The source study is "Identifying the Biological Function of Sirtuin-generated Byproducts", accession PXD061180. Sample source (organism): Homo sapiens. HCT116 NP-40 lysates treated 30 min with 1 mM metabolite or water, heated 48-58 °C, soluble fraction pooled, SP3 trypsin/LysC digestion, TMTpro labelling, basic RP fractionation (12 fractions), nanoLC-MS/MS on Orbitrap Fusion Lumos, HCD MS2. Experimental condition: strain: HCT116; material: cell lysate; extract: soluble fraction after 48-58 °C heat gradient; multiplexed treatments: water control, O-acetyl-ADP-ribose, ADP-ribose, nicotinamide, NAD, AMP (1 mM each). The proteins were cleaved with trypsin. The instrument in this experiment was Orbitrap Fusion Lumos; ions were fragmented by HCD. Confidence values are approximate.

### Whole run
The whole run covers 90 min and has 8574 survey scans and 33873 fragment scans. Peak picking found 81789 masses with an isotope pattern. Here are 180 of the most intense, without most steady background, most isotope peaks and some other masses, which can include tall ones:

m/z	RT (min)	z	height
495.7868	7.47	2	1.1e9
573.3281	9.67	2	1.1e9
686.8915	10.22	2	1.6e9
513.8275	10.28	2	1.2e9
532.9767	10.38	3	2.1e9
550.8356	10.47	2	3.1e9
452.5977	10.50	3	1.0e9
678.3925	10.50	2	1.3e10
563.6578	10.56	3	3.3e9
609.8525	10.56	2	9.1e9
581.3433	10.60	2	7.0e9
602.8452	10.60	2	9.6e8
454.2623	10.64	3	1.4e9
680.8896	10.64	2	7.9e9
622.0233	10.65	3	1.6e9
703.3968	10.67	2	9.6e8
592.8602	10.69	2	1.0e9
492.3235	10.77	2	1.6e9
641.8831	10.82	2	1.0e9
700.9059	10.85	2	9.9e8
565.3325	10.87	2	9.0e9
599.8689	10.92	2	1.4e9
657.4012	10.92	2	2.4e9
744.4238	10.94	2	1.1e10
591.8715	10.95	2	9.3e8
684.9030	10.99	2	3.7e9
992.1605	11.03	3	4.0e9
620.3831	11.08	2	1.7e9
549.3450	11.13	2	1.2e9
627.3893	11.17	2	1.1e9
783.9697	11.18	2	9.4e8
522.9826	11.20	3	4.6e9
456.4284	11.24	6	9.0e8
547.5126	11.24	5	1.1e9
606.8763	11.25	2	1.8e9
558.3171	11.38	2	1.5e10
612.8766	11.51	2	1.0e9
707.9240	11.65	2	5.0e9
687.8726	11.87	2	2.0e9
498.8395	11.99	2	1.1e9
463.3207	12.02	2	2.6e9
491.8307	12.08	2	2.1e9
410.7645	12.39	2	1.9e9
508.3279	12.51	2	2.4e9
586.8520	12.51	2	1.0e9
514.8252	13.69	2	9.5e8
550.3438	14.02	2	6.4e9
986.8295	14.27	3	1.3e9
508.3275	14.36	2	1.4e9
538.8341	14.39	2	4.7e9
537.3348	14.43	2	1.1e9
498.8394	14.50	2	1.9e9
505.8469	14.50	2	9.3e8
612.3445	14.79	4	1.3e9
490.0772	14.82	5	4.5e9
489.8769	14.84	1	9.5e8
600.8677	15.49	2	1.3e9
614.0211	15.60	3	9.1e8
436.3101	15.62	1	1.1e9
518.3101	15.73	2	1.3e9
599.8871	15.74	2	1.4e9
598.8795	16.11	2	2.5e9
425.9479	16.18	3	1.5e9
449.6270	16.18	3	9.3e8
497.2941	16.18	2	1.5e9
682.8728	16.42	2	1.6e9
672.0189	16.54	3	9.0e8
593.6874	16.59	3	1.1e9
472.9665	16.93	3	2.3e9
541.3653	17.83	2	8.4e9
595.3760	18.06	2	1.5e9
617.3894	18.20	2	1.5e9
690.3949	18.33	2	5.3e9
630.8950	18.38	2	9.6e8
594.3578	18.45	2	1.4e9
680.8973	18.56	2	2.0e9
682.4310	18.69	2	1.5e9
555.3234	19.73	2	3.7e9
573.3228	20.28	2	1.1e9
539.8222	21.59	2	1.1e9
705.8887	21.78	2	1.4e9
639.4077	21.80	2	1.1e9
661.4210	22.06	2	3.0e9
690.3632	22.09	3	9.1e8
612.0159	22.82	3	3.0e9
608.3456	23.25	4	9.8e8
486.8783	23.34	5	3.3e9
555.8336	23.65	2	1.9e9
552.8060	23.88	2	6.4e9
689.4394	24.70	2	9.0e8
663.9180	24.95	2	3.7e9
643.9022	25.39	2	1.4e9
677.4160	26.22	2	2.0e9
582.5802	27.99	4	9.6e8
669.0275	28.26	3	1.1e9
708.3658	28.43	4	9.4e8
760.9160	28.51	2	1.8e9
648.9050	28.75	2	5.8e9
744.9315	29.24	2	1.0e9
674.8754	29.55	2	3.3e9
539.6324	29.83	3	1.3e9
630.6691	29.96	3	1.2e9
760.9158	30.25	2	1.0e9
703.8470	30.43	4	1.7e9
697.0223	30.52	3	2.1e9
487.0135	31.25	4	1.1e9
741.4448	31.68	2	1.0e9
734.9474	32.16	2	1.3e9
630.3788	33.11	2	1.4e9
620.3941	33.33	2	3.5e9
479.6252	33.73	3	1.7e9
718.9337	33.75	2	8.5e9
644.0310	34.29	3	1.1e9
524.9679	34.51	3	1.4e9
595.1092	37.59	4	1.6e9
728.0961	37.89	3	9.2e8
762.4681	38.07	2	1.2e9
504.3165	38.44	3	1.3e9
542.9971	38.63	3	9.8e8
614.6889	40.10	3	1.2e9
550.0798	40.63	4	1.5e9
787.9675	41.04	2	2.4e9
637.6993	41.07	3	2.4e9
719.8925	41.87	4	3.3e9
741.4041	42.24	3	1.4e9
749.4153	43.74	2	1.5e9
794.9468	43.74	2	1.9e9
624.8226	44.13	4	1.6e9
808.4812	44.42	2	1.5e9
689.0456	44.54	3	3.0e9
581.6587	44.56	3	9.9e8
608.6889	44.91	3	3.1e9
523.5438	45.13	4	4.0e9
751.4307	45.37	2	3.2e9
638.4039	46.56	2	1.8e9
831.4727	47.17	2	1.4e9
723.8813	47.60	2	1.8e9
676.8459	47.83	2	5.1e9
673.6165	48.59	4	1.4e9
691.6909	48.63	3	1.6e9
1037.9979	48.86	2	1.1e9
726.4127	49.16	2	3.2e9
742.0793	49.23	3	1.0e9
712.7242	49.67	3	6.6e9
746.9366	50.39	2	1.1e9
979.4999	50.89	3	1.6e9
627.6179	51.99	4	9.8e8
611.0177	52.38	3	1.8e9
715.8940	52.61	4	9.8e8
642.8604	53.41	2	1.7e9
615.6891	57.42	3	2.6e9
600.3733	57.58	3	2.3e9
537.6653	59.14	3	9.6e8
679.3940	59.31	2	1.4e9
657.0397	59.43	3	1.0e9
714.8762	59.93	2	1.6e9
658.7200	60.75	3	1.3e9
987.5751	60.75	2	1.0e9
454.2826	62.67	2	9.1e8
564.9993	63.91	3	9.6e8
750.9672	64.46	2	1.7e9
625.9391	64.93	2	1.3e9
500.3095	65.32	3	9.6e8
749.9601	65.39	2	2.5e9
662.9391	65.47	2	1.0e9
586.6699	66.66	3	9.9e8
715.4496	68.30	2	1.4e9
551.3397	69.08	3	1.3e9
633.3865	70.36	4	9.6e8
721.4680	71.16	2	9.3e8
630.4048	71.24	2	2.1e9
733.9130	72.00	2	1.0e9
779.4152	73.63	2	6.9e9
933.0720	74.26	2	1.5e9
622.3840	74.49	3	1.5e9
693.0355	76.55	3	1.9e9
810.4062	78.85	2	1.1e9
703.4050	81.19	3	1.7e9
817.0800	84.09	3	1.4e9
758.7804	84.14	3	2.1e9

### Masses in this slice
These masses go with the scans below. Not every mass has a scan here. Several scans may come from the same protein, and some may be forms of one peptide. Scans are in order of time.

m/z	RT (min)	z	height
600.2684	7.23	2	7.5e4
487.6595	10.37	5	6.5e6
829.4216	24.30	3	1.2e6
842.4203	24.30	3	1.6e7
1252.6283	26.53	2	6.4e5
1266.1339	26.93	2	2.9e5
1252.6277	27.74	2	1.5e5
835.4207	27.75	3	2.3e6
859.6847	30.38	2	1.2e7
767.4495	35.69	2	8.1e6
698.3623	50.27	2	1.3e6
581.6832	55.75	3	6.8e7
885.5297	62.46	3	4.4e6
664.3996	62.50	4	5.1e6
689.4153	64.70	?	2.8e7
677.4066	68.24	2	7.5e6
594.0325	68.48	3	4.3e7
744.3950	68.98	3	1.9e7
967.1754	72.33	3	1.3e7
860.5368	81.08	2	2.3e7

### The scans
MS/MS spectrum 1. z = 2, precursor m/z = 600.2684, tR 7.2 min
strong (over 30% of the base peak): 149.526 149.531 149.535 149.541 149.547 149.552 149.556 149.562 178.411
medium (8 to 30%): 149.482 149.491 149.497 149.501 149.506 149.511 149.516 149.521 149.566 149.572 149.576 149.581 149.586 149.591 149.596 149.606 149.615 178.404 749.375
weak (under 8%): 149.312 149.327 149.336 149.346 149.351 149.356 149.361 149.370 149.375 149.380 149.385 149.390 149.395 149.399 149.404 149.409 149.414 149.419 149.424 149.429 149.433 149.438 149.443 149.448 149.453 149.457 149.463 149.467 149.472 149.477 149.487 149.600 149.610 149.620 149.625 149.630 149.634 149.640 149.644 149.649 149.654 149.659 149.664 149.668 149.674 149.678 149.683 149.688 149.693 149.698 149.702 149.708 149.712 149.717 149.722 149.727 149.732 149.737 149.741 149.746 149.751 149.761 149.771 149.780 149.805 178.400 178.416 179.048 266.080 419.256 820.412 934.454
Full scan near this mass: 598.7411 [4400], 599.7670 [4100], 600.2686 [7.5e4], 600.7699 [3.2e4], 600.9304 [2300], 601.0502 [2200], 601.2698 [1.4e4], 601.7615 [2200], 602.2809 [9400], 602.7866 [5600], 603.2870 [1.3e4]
Identified fragments: y1 = 179.048, y2 = 266.080, b1 = 419.256, b4 = 749.375, b5 = 820.412, b6 = 934.454
ID: (+304.21)-NTNDANSC(+57.02)
Confidence: very low
Protein: Rab GDP dissociation inhibitor beta (GDI2, P50395) (or a close relative), if the peptide is right

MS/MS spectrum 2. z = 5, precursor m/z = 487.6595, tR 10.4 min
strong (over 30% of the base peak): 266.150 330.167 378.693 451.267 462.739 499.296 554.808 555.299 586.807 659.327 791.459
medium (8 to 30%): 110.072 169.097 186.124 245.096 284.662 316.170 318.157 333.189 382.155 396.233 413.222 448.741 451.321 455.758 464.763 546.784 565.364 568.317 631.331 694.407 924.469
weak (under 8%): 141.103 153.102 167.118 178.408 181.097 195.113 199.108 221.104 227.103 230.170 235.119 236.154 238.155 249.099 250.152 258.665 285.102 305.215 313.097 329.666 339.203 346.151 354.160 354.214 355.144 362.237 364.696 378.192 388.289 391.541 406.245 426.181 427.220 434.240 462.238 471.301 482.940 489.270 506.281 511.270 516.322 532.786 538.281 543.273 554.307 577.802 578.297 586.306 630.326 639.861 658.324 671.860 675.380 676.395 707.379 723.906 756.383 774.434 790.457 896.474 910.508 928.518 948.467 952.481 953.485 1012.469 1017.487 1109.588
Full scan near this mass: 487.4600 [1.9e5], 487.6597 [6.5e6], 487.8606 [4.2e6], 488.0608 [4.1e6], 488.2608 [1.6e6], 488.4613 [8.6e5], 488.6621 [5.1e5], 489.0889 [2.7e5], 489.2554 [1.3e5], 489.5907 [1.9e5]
Identified fragments: imm. H = 110.072, PA-CO internal = 141.103, PP-CO internal = 167.118, PA internal = 169.097, PP internal = 195.113, PE-CO internal = 199.108, PE internal = 227.103, HP internal = 235.119, PM(+15.99) internal = 245.096, b2^2+ = 250.152, PPA internal = 266.150, M(+15.99)H internal = 285.102, intact tag = 305.215, b3^2+ = 330.167, PAK(+42.01) internal = 339.203, C(+57.02)PP internal = 355.144, b1 = 362.237, b4^2+ = 378.693, PM(+15.99)H internal = 382.155, y7^3+ = 391.541, y4^2+ = 396.233, C(+57.02)PPA internal = 426.181, b5^2+ = 427.220, PPAPA internal = 434.240, y1 = 451.321, y5-H2O^2+ = 455.758, b6^2+ = 462.739, y5^2+ = 464.763, a2 = 471.301, b2 = 499.296, y6-CH4SO^2+ = 506.281, b7^2+ = 511.270, y6^2+ = 538.281, b8^2+ = 546.784, y7-CH4SO^2+ = 554.808, y2 = 565.364, y7-H2O^2+ = 577.802, y7-NH3^2+ = 578.297, y7^2+ = 586.807, a3 = 631.331, y8-CH4SO^2+ = 639.861, b3 = 659.327, y8^2+ = 671.860, y9-CH4SO^2+ = 675.380, y3-H2O = 676.395, y3 = 694.407, y9^2+ = 707.379, b4 = 756.383, y4-NH3 = 774.434, y4 = 791.459, a6 = 896.474, y5-H2O = 910.508, b6 = 924.469, y5 = 928.518
ID: (+304.21)-GHC(+57.02)PPAPAK(+42.01)PM(+15.99)HPENK(+304.21)
Confidence: fairly high
Protein: B-cell CLL/lymphoma 9-like protein (BCL9L, Q86UU0)

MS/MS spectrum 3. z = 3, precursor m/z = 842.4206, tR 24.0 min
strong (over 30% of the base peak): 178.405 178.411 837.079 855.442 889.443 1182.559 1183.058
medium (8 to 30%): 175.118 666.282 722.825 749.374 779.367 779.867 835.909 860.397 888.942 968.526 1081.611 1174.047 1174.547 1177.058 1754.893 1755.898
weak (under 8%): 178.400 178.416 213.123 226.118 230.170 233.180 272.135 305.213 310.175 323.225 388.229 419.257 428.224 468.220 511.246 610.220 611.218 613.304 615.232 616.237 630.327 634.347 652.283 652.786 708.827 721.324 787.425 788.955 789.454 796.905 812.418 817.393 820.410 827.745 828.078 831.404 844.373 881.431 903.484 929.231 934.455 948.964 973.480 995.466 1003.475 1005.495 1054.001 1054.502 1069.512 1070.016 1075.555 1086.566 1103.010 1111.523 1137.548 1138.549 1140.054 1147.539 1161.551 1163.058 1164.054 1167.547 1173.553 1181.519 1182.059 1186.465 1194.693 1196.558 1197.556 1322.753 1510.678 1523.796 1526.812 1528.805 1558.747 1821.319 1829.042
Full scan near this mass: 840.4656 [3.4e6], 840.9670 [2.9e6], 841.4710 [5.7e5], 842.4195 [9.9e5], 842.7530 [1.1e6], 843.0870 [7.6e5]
Identified fragments: none made
ID: unidentified

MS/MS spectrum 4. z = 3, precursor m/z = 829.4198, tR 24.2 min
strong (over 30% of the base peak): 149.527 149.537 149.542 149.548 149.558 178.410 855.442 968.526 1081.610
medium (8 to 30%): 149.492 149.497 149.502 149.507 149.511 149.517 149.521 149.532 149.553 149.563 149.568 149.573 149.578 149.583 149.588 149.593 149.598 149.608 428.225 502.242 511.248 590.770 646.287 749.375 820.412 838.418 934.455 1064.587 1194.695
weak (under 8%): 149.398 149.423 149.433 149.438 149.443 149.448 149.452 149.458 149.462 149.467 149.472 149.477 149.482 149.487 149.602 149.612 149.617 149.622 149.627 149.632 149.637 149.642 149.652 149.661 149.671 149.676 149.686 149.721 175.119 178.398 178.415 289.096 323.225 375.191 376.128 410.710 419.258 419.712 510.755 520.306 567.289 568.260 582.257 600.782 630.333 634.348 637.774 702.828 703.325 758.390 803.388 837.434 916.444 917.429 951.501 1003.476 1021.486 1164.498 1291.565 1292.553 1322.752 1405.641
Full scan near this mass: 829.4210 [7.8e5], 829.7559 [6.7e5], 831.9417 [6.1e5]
Identified fragments: y1 = 175.119, b1 = 419.258, y7-NH3^2+ = 419.712, y7^2+ = 428.225, b2 = 520.306, PQNQV internal = 567.289, y5 = 630.333, b3 = 634.348, b4 = 749.375, y6 = 758.390, b5-NH3 = 803.388, b5 = 820.412, y7-NH3 = 838.418, y7 = 855.442, b6-H2O = 916.444, b6-NH3 = 917.429, b6 = 934.455, y8-NH3 = 951.501, y8 = 968.526, b7-H2O = 1003.476, b7 = 1021.486, y9-NH3 = 1064.587, y9 = 1081.610, b8-NH3 = 1164.498, y10 = 1194.695, b9 = 1292.553, b10 = 1405.641
ID: (+304.21)-NTNDANSC(+57.02)Q(-17.03)IIIPQNQVNR
Confidence: medium
Protein: Rab GDP dissociation inhibitor beta (GDI2, P50395) (or a close relative), if the peptide is right

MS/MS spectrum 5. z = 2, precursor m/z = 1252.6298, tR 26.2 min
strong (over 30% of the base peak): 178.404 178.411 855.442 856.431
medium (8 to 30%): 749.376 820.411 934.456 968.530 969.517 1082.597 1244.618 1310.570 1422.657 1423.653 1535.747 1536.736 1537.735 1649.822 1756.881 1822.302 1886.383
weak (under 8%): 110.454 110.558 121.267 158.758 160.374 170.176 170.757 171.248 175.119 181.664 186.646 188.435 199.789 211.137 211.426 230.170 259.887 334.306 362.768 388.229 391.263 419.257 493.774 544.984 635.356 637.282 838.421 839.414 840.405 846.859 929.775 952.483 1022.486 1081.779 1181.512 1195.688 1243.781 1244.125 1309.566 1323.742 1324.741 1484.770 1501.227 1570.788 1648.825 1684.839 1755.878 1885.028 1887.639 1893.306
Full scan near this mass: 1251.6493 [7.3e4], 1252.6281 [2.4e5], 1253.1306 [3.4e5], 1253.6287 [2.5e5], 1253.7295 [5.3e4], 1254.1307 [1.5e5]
Identified fragments: y1 = 175.119, y3 = 388.229, a1 = 391.263, b1 = 419.257, b4 = 749.376, b5 = 820.411, y7 = 856.431, b6 = 934.456, y8-NH3 = 952.483, y8 = 969.517, y9 = 1082.597, b8 = 1181.512, y10 = 1195.688, parent-NH3^2+ = 1244.125, b9 = 1309.566, y11 = 1323.742, y11 isotope = 1324.741, b10 = 1422.657, b11 = 1535.747, y13 = 1570.788, b12 = 1648.825, y14 = 1684.839, y15 = 1755.878
ID: (+304.21)-NTNDANSC(+57.02)QIIIPQNQ(+0.98)VNR
Confidence: very low
Alternative assignments: (+304.21)-NTNDANSC(+57.02)QIIIPQN(+0.98)QVNR (very low); (+304.21)-NTNDANSC(+57.02)QIIIPQ(+0.98)NQVNR (very low)
Protein: Rab GDP dissociation inhibitor beta (GDI2, P50395) (or a close relative)

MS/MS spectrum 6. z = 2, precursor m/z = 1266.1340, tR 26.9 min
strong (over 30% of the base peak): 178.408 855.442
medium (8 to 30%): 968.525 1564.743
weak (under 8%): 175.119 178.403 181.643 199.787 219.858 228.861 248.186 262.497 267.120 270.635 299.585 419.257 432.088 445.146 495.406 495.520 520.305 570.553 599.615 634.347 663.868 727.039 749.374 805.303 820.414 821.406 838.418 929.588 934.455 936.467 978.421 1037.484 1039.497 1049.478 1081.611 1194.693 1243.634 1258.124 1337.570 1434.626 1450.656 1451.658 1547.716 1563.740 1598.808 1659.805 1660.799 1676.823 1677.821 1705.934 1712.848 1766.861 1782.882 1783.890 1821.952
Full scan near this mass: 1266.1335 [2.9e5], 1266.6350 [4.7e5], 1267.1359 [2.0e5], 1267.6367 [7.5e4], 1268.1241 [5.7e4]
Identified fragments: y1 = 175.119, b1 = 419.257, b2 = 520.305, b3 = 634.347, b4 = 749.374, b5 = 820.414, y7-NH3 = 838.418, y7 = 855.442, b6 = 934.455, y8 = 968.525, b7 = 1049.478, y9 = 1081.611, y10 = 1194.693, b9 = 1337.570, b10 = 1450.656, b10 isotope = 1451.658, b11 = 1563.740, b12-NH3 = 1659.805, b12-NH3 isotope = 1660.799, b12 = 1676.823, b12 isotope = 1677.821, y15 = 1782.882, y15 isotope = 1783.890
ID: (+304.21)-NTNDANS(+27.99)C(+57.02)QIIIPQNQVNR
Confidence: fairly high
Protein: Rab GDP dissociation inhibitor beta (GDI2, P50395) (or a close relative)

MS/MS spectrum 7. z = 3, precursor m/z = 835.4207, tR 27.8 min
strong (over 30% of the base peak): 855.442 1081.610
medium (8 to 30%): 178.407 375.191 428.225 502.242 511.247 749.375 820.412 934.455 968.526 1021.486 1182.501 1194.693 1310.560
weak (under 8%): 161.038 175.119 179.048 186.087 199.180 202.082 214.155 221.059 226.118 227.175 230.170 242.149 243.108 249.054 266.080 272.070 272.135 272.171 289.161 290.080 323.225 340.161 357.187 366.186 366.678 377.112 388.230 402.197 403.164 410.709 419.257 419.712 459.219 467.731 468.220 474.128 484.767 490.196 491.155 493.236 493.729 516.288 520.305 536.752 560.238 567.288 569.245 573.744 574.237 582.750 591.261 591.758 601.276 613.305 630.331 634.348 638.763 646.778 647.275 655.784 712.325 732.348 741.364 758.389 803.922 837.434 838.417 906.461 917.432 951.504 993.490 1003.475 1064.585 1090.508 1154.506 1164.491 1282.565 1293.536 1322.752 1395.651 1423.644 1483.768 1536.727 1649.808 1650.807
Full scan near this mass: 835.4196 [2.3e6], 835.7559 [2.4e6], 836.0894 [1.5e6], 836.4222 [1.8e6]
Compared with scan 6, the neutral mass is about 27.01 Da lighter. Recurring here: that scan's b4, b5, b6, y1, y7, y8, y9 and y10. Shifted by that mass: that scan's b9 to 1310.560, b10 to 1423.644, b11 to 1536.727, b12 to 1649.808.
Identified fragments: y1 = 175.119, AN internal = 186.087, II-CO internal = 199.180, NS internal = 202.082, PQ internal = 226.118, II internal = 227.175, QN internal = 243.108, y2-NH3 = 272.135, y2 = 289.161, C(+57.02)Q(+0.98) internal = 290.080, PQN internal = 340.161, SC(+57.02)Q(+0.98) internal = 377.112, y3 = 388.230, C(+57.02)Q(+0.98)I internal = 403.164, b1 = 419.257, y7-NH3^2+ = 419.712, y7^2+ = 428.225, PQNQ internal = 468.220, y8^2+ = 484.767, SC(+57.02)Q(+0.98)I internal = 490.196, NSC(+57.02)Q(+0.98) internal = 491.155, y4 = 516.288, b2 = 520.305, PQNQV internal = 567.288, y5-NH3 = 613.305, y5 = 630.331, b3 = 634.348, b4-NH3 = 732.348, y6-NH3 = 741.364, b4 = 749.375, y6 = 758.389, b5 = 820.412, y7-NH3 = 838.417, y7 = 855.442, a6 = 906.461, b6-NH3 = 917.432, b6 = 934.455, y8-NH3 = 951.504, y8 = 968.526, a7 = 993.490, b7-H2O = 1003.475, b7 = 1021.486, y9-NH3 = 1064.585, y9 = 1081.610, b8-NH3 = 1164.491, y10 = 1194.693, a9 = 1282.565, b9-NH3 = 1293.536, b9 = 1310.560, a10 = 1395.651, b10 = 1423.644, y12 = 1483.768, b11 = 1536.727, b12 = 1649.808, b12 isotope = 1650.807
ID: (+304.21)-NTNDANSC(+57.02)Q(+0.98)IIIPQNQVNR
Confidence: high
Protein: Rab GDP dissociation inhibitor beta (GDI2, P50395) (or a close relative)

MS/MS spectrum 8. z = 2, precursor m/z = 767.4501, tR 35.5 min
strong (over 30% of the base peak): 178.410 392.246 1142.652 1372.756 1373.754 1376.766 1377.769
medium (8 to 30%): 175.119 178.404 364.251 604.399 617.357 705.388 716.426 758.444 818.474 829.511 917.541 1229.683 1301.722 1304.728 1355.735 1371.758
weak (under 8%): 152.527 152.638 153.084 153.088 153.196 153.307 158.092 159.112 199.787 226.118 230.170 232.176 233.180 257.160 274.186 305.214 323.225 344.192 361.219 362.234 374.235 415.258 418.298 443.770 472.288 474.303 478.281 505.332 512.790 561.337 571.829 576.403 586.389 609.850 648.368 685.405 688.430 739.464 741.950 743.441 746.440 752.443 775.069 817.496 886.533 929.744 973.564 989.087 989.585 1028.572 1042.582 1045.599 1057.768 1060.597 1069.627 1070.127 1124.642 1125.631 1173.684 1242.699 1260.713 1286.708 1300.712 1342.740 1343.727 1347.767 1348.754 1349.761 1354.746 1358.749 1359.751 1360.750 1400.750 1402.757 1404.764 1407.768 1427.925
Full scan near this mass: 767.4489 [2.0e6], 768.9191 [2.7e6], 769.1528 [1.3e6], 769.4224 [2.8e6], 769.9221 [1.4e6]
Identified fragments: y1-NH3 = 158.092, y1 = 175.119, y2-NH3 = 257.160, y2 = 274.186, intact tag = 305.214, y3-NH3 = 344.192, y3 = 361.219, a1 = 364.251, b1 = 392.246, y4 = 474.303, y5 = 561.337, y11^2+ = 571.829, b3 = 617.357, y6 = 648.368, a4 = 688.430, y7 = 705.388, b4 = 716.426, parent-H2O^2+ = 758.444, y8 = 818.474, b5 = 829.511, b6 = 886.533, y9 = 917.541, b7 = 973.564, y10-NH3 = 1028.572, b8-H2O = 1042.582, y10 = 1045.599, b8 = 1060.597, y11-H2O = 1124.642, y11-NH3 = 1125.631, y11 = 1142.652, b9 = 1173.684, b10-H2O = 1242.699, b10 = 1260.713
ID: (+304.21)-SPQVLGSSLSVR
Confidence: high
Protein: B-cell CLL/lymphoma 9-like protein (BCL9L, Q86UU0)

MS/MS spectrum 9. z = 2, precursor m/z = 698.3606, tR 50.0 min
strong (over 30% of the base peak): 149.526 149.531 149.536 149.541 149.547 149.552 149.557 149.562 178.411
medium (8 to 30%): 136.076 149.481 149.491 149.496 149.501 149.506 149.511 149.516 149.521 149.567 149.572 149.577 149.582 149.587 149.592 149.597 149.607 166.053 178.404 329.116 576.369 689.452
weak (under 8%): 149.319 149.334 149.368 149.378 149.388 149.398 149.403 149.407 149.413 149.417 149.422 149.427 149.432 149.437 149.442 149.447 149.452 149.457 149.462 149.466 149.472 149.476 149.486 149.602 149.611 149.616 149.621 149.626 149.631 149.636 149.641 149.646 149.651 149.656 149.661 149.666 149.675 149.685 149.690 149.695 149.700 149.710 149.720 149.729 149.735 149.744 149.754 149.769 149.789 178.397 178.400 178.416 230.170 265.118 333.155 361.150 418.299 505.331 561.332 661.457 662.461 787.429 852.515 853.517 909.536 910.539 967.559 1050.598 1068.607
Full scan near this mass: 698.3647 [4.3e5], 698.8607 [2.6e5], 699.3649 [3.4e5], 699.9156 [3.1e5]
Identified fragments: imm. Y = 136.076, y1 = 166.053, y2-CH4SO = 265.118, y2 = 329.116, b1 = 418.299, b2 = 505.331, b3 = 576.369, a4 = 661.457, b4 = 689.452, b5 = 852.515, b6 = 909.536
ID: (+304.21)-LSAIYGGTYM(+15.99)
Confidence: fairly high
Protein: Rab GDP dissociation inhibitor beta (GDI2, P50395) (or a close relative)

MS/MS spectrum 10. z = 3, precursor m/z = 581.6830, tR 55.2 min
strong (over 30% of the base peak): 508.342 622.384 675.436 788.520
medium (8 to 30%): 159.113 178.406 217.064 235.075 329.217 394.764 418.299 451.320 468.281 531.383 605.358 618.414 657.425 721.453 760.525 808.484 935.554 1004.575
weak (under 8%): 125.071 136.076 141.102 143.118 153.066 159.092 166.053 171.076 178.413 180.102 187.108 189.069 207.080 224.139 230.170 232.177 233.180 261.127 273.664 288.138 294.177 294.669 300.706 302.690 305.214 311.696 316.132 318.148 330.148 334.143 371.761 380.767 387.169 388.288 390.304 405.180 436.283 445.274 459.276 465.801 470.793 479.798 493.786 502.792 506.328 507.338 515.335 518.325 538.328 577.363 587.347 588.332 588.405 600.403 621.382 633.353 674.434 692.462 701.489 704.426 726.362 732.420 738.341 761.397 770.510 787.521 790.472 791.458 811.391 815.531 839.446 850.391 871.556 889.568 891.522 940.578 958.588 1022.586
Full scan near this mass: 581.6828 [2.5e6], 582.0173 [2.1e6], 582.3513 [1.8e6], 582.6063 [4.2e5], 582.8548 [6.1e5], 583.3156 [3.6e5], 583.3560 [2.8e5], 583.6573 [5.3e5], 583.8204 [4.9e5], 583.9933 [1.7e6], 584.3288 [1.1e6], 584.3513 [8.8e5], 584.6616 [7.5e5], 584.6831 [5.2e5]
Identified fragments: SV-CO internal = 159.113, SV internal = 187.108, M(+15.99)S-CO internal = 207.080, M(+15.99)S-H2O internal = 217.064, M(+15.99)S internal = 235.075, IM(+15.99) internal = 261.127, intact tag = 305.214, y3^2+ = 311.696, M(+15.99)SV-H2O internal = 316.132, GIM(+15.99) internal = 318.148, M(+15.99)SV internal = 334.143, a1 = 390.304, SGIM(+15.99) internal = 405.180, b1 = 418.299, y1 = 451.320, y2 = 508.342, b2 = 531.383, b3-H2O = 600.403, y3-NH3 = 605.358, b3 = 618.414, y3 = 622.384, b4-H2O = 657.425, b4 = 675.436, y4-NH3 = 704.426, y4 = 721.453, a5 = 760.525, b5-H2O = 770.510, b5 = 788.520, y5-H2O = 790.472, y5-NH3 = 791.458, y5 = 808.484, b6-CH4SO = 871.556, y6-CH4SO = 891.522, b6 = 935.554, b7-CH4SO = 958.588, b7-H2O = 1004.575, b7 = 1022.586
ID: (+304.21)-ILSGIM(+15.99)SVNGK(+304.21)
Confidence: high
Protein: Rab GDP dissociation inhibitor beta (GDI2, P50395) (or a close relative)

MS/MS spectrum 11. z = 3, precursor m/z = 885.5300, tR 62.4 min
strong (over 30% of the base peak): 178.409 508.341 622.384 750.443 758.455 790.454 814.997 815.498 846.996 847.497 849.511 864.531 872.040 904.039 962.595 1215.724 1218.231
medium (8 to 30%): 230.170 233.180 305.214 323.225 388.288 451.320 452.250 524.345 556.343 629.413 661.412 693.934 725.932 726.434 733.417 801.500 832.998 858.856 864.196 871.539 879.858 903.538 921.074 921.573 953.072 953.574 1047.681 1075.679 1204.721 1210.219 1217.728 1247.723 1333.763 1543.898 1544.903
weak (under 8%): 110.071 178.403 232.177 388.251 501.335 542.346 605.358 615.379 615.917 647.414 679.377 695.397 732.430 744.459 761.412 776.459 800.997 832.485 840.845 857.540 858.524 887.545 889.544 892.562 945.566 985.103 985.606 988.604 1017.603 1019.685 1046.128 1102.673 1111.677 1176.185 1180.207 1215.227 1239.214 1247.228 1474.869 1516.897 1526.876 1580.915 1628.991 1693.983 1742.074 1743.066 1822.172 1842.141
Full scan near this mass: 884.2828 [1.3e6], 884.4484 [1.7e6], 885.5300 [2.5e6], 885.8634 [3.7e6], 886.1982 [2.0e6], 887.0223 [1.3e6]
Identified fragments: intact tag = 305.214, y1 = 451.320, b1 = 452.250, b2-CH4SO = 501.335, y2 = 508.341, b4^2+ = 556.343, y3-NH3 = 605.358, b3-CH4SO = 615.379, y3 = 622.384, b6^2+ = 661.412, b3 = 679.377, PIEEII internal = 695.397, b7^2+ = 725.932, b7^2+ isotope = 726.434, y4-H2O = 732.430, y4-NH3 = 733.417, y4 = 750.443, b8^2+ = 790.454, y5-NH3 = 832.485, b9^2+ = 846.996, b9^2+ isotope = 847.497, y5 = 849.511, parent-CH4SO^3+ = 864.196, parent-NH3^3+ = 879.858, b10^2+ = 903.538, b10^2+ isotope = 904.039, y6-NH3 = 945.566, b11^2+ = 953.072, b11^2+ isotope = 953.574, y6 = 962.595, y12^2+ = 988.604, b4-CH4SO = 1047.681, y7 = 1075.679, b4 = 1111.677, y8 = 1204.721, y9 = 1333.763, y11-NH3 = 1526.876, y11 = 1543.898, y11 isotope = 1544.903, b9-CH4SO = 1628.991, b10-CH4SO = 1742.074, b10-CH4SO isotope = 1743.066
ID: (+304.21)-M(+15.99)LNK(+304.21)PIEEIIVQNGK(+304.21)
Confidence: high
Protein: Rab GDP dissociation inhibitor beta (GDI2, P50395)

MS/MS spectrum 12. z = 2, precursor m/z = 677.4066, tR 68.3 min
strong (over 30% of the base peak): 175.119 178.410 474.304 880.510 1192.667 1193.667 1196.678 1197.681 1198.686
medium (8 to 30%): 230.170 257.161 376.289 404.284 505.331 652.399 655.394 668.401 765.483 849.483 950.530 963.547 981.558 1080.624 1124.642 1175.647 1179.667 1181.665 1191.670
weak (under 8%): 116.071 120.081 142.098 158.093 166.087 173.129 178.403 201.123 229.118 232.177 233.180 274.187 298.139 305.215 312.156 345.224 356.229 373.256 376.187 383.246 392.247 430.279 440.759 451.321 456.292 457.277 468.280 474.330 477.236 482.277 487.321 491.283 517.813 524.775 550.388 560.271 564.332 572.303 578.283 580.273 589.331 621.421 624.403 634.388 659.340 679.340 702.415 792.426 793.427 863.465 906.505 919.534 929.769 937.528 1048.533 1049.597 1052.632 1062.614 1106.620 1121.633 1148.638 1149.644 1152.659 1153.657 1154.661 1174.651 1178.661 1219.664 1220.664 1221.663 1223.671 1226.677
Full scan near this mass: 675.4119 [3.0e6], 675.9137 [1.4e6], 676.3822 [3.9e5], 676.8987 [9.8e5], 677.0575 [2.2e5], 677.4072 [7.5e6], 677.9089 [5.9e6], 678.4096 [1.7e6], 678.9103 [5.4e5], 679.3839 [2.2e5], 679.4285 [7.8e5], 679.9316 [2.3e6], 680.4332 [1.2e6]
Identified fragments: imm. F = 120.081, y1-NH3 = 158.093, y1 = 175.119, y2-NH3 = 257.161, y2 = 274.187, intact tag = 305.215, y3-NH3 = 356.229, y3 = 373.256, FLD internal = 376.187, a1 = 376.289, b1 = 404.284, y4-H2O = 456.292, y4-NH3 = 457.277, y4 = 474.304, TFLD internal = 477.236, b2-H2O = 487.321, b2 = 505.331, y5-NH3 = 572.303, y5 = 589.331, a3 = 624.403, b3-H2O = 634.388, b3 = 652.399, parent-H2O^2+ = 668.401, y6 = 702.415, b4 = 765.483, y7 = 849.483, b5 = 880.510, y8 = 950.530, b6-H2O = 963.547, b6 = 981.558, a7 = 1052.632, b7-H2O = 1062.614, b7 = 1080.624
ID: (+304.21)-VTFLDTVVR
Confidence: high
Protein: Autophagy-related protein 2 homolog A (ATG2A, Q2TAZ0)

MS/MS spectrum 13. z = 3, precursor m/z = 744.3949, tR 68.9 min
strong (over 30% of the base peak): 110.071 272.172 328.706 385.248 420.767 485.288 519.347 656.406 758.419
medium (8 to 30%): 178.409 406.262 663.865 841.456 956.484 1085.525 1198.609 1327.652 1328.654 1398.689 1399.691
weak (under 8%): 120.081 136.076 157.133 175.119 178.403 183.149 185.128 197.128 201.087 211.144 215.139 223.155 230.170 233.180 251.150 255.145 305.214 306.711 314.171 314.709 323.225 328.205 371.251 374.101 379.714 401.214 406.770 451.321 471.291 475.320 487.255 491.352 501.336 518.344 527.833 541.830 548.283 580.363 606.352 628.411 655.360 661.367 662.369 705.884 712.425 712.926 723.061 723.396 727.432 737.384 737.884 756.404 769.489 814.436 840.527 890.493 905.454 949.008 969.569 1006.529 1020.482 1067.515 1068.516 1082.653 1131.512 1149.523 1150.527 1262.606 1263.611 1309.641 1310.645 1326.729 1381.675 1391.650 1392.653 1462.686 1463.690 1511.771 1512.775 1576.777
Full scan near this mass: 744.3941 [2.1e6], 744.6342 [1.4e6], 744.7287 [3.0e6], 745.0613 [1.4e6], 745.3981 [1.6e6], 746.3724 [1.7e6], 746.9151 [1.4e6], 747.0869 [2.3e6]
Identified fragments: imm. H = 110.071, imm. F = 120.081, LA-CO internal = 157.133, y1 = 175.119, PL-CO internal = 183.149, LA internal = 185.128, AE internal = 201.087, PL internal = 211.144, LH-CO internal = 223.155, LH internal = 251.150, y2-NH3 = 255.145, y2 = 272.172, intact tag = 305.214, LAE internal = 314.171, b3^2+ = 328.706, y6^2+ = 379.714, b4^2+ = 385.248, y3 = 401.214, b1 = 406.262, b5^2+ = 420.767, b6^2+ = 485.288, PLFE internal = 487.255, a2 = 491.352, b2-H2O = 501.336, b2 = 519.347, b7^2+ = 541.830, y4 = 548.283, b8^2+ = 606.352, a3 = 628.411, b3 = 656.406, y5 = 661.367, b9^2+ = 663.865, parent-CH4SO^3+ = 723.061, b10^2+ = 737.384, b10^2+ isotope = 737.884, y6 = 758.419, b4 = 769.489, b5 = 840.527, y7-CH4SO = 841.456, y7 = 905.454, y8-CH4SO = 956.484, b6 = 969.569, y8 = 1020.482, b7 = 1082.653, y9-CH4SO = 1085.525, y9-H2O = 1131.512, y9 = 1149.523, y9 isotope = 1150.527, y10-CH4SO = 1198.609, y10 = 1262.606, y10 isotope = 1263.611, b9 = 1326.729, y11-CH4SO = 1327.652, y11-CH4SO isotope = 1328.654, y11 = 1391.650, y11 isotope = 1392.653, y12-CH4SO = 1398.689, y12-CH4SO isotope = 1399.691, y12 = 1462.686, y12 isotope = 1463.690, y13-CH4SO = 1511.771, y13-CH4SO isotope = 1512.775
ID: (+304.21)-TLHLAEIEDM(+15.99)PLFEPR
Confidence: high
Protein: Inactive tyrosine-protein kinase 7 (PTK7, Q13308)

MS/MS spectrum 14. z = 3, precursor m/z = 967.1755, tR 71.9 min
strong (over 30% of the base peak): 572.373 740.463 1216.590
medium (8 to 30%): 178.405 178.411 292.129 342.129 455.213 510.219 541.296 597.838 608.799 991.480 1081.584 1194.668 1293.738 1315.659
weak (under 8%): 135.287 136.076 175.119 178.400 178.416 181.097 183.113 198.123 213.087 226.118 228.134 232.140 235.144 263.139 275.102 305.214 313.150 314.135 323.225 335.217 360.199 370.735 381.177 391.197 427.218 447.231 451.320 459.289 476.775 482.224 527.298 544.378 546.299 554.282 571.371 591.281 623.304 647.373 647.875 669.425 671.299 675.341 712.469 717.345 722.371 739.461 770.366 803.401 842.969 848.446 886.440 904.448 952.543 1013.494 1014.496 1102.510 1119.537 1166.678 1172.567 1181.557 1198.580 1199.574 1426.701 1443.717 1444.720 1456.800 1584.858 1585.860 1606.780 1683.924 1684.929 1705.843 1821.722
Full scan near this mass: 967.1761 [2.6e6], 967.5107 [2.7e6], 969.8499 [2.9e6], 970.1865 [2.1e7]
Identified fragments: imm. Y = 136.076, y1 = 175.119, PQ-CO internal = 198.123, PD internal = 213.087, PQ internal = 226.118, QV internal = 228.134, y2 = 232.140, VY-CO internal = 235.144, VY internal = 263.139, YQ internal = 292.129, intact tag = 305.214, PQS internal = 313.150, PDE internal = 342.129, y4 = 360.199, PAPD internal = 381.177, VYQ internal = 391.197, y5 = 447.231, PDEL internal = 455.213, b2 = 459.289, PAPDE internal = 510.219, a3 = 544.378, y6 = 546.299, PDELV internal = 554.282, b3 = 572.373, y12^2+ = 608.799, PAPDEL internal = 623.304, b4 = 669.425, PQSTQE internal = 671.299, y7 = 675.341, a5 = 712.469, PDELVY internal = 717.345, b5 = 740.463, y8 = 803.401, y9-H2O = 886.440, y9 = 904.448, b7 = 952.543, y10 = 991.480, b8 = 1081.584, y11-NH3 = 1102.510, y11 = 1119.537, a9 = 1166.678, b9 = 1194.668, y12-H2O = 1198.580, y12-NH3 = 1199.574, y12 = 1216.590, b10 = 1293.738, y13 = 1315.659, y14-NH3 = 1426.701, y14 = 1443.717, y14 isotope = 1444.720, b11 = 1456.800, b12 = 1584.858, b12 isotope = 1585.860, y15 = 1606.780, b13 = 1683.924, b13 isotope = 1684.929, y16 = 1705.843
ID: (+304.21)-PGLPAPDELVYQVPQSTQEVSGAGR
Confidence: high
Protein: Discoidin, CUB and LCCL domain-containing protein 2 (DCBLD2, Q96PD2)

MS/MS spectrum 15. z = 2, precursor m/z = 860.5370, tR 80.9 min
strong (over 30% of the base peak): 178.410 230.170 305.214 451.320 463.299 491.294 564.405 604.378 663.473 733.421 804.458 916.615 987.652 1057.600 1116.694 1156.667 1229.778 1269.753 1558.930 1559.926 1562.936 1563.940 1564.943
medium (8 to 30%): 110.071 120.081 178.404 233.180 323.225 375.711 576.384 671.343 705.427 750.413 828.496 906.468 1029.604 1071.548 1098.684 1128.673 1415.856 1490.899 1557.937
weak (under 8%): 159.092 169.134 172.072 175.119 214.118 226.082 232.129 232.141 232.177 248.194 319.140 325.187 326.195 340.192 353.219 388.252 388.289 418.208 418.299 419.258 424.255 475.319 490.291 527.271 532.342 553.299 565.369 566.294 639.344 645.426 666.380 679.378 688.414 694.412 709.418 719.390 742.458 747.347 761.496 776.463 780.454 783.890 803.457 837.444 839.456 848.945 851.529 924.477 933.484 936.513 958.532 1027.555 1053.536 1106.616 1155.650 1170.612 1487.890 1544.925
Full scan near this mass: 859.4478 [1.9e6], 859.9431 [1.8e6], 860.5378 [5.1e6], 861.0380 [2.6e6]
Identified fragments: imm. W = 159.092, intact tag = 305.214, AGPV internal = 325.187, GPVV internal = 353.219, y1 = 451.320, a1 = 463.299, b1 = 491.294, y2 = 564.405, a2 = 576.384, b2 = 604.378, y3 = 663.473, a3 = 705.427, b3 = 733.421, a4 = 776.463, b4 = 804.458, parent-H2O^2+ = 851.529, y6 = 916.615, b6 = 958.532, y7 = 987.652, a7 = 1029.604, b7 = 1057.600, y8-H2O = 1098.684, y8 = 1116.694, a8 = 1128.673, b8 = 1156.667, y9 = 1229.778, b9 = 1269.753
ID: (+304.21)-WIEAGPVVLK(+304.21)
Confidence: high
Protein: Inactive tyrosine-protein kinase 7 (PTK7, Q13308)

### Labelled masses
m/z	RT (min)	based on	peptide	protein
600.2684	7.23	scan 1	(+304.21)-NTNDANSC(+57.02) (only a guess)	GDI2 (or a close relative), if the peptide is right
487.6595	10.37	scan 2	(+304.21)-GHC(+57.02)PPAPAK(+42.01)PM(+15.99)HPENK(+304.21)	BCL9L
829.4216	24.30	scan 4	(+304.21)-NTNDANSC(+57.02)Q(-17.03)IIIPQNQVNR (uncertain)	GDI2 (or a close relative), if the peptide is right
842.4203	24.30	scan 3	unassigned	-
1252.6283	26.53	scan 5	(+304.21)-NTNDANSC(+57.02)QIIIPQNQ(+0.98)VNR (site uncertain)	GDI2 (or a close relative)
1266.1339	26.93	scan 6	(+304.21)-NTNDANS(+27.99)C(+57.02)QIIIPQNQVNR	GDI2 (or a close relative)
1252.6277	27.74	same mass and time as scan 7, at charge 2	(+304.21)-NTNDANSC(+57.02)Q(+0.98)IIIPQNQVNR	GDI2 (or a close relative)
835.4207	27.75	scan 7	(+304.21)-NTNDANSC(+57.02)Q(+0.98)IIIPQNQVNR	GDI2 (or a close relative)
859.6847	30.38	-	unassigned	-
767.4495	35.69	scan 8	(+304.21)-SPQVLGSSLSVR	BCL9L
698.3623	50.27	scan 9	(+304.21)-LSAIYGGTYM(+15.99)	GDI2 (or a close relative)
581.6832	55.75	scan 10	(+304.21)-ILSGIM(+15.99)SVNGK(+304.21)	GDI2 (or a close relative)
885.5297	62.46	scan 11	(+304.21)-M(+15.99)LNK(+304.21)PIEEIIVQNGK(+304.21)	GDI2
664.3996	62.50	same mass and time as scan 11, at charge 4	(+304.21)-M(+15.99)LNK(+304.21)PIEEIIVQNGK(+304.21)	GDI2
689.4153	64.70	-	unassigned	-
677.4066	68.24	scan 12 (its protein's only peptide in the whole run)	(+304.21)-VTFLDTVVR	ATG2A (rests on one peptide)
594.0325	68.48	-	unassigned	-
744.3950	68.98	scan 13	(+304.21)-TLHLAEIEDM(+15.99)PLFEPR	PTK7
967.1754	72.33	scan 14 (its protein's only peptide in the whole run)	(+304.21)-PGLPAPDELVYQVPQSTQEVSGAGR	DCBLD2 (rests on one peptide)
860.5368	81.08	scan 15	(+304.21)-WIEAGPVVLK(+304.21)	PTK7

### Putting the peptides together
- Scans 2 and 8: 2 peptides of B-cell CLL/lymphoma 9-like protein (BCL9L, Q86UU0). These scans cover residues 28-43 and 975-986 of its 1499 residues.
- Scans 5, 6, 7, 9, 10 and 11: 4 peptides of Rab GDP dissociation inhibitor beta (GDI2, P50395). These scans cover residues 18-28, 241-264 and 310-328 of its 445 residues. 3 of the peptides could also come from a close relative. Scans 1 and 4 may belong here too.
- Scans 13 and 15: 2 peptides of Inactive tyrosine-protein kinase 7 (PTK7, Q13308). These scans cover residues 123-132 and 316-331 of its 1070 residues.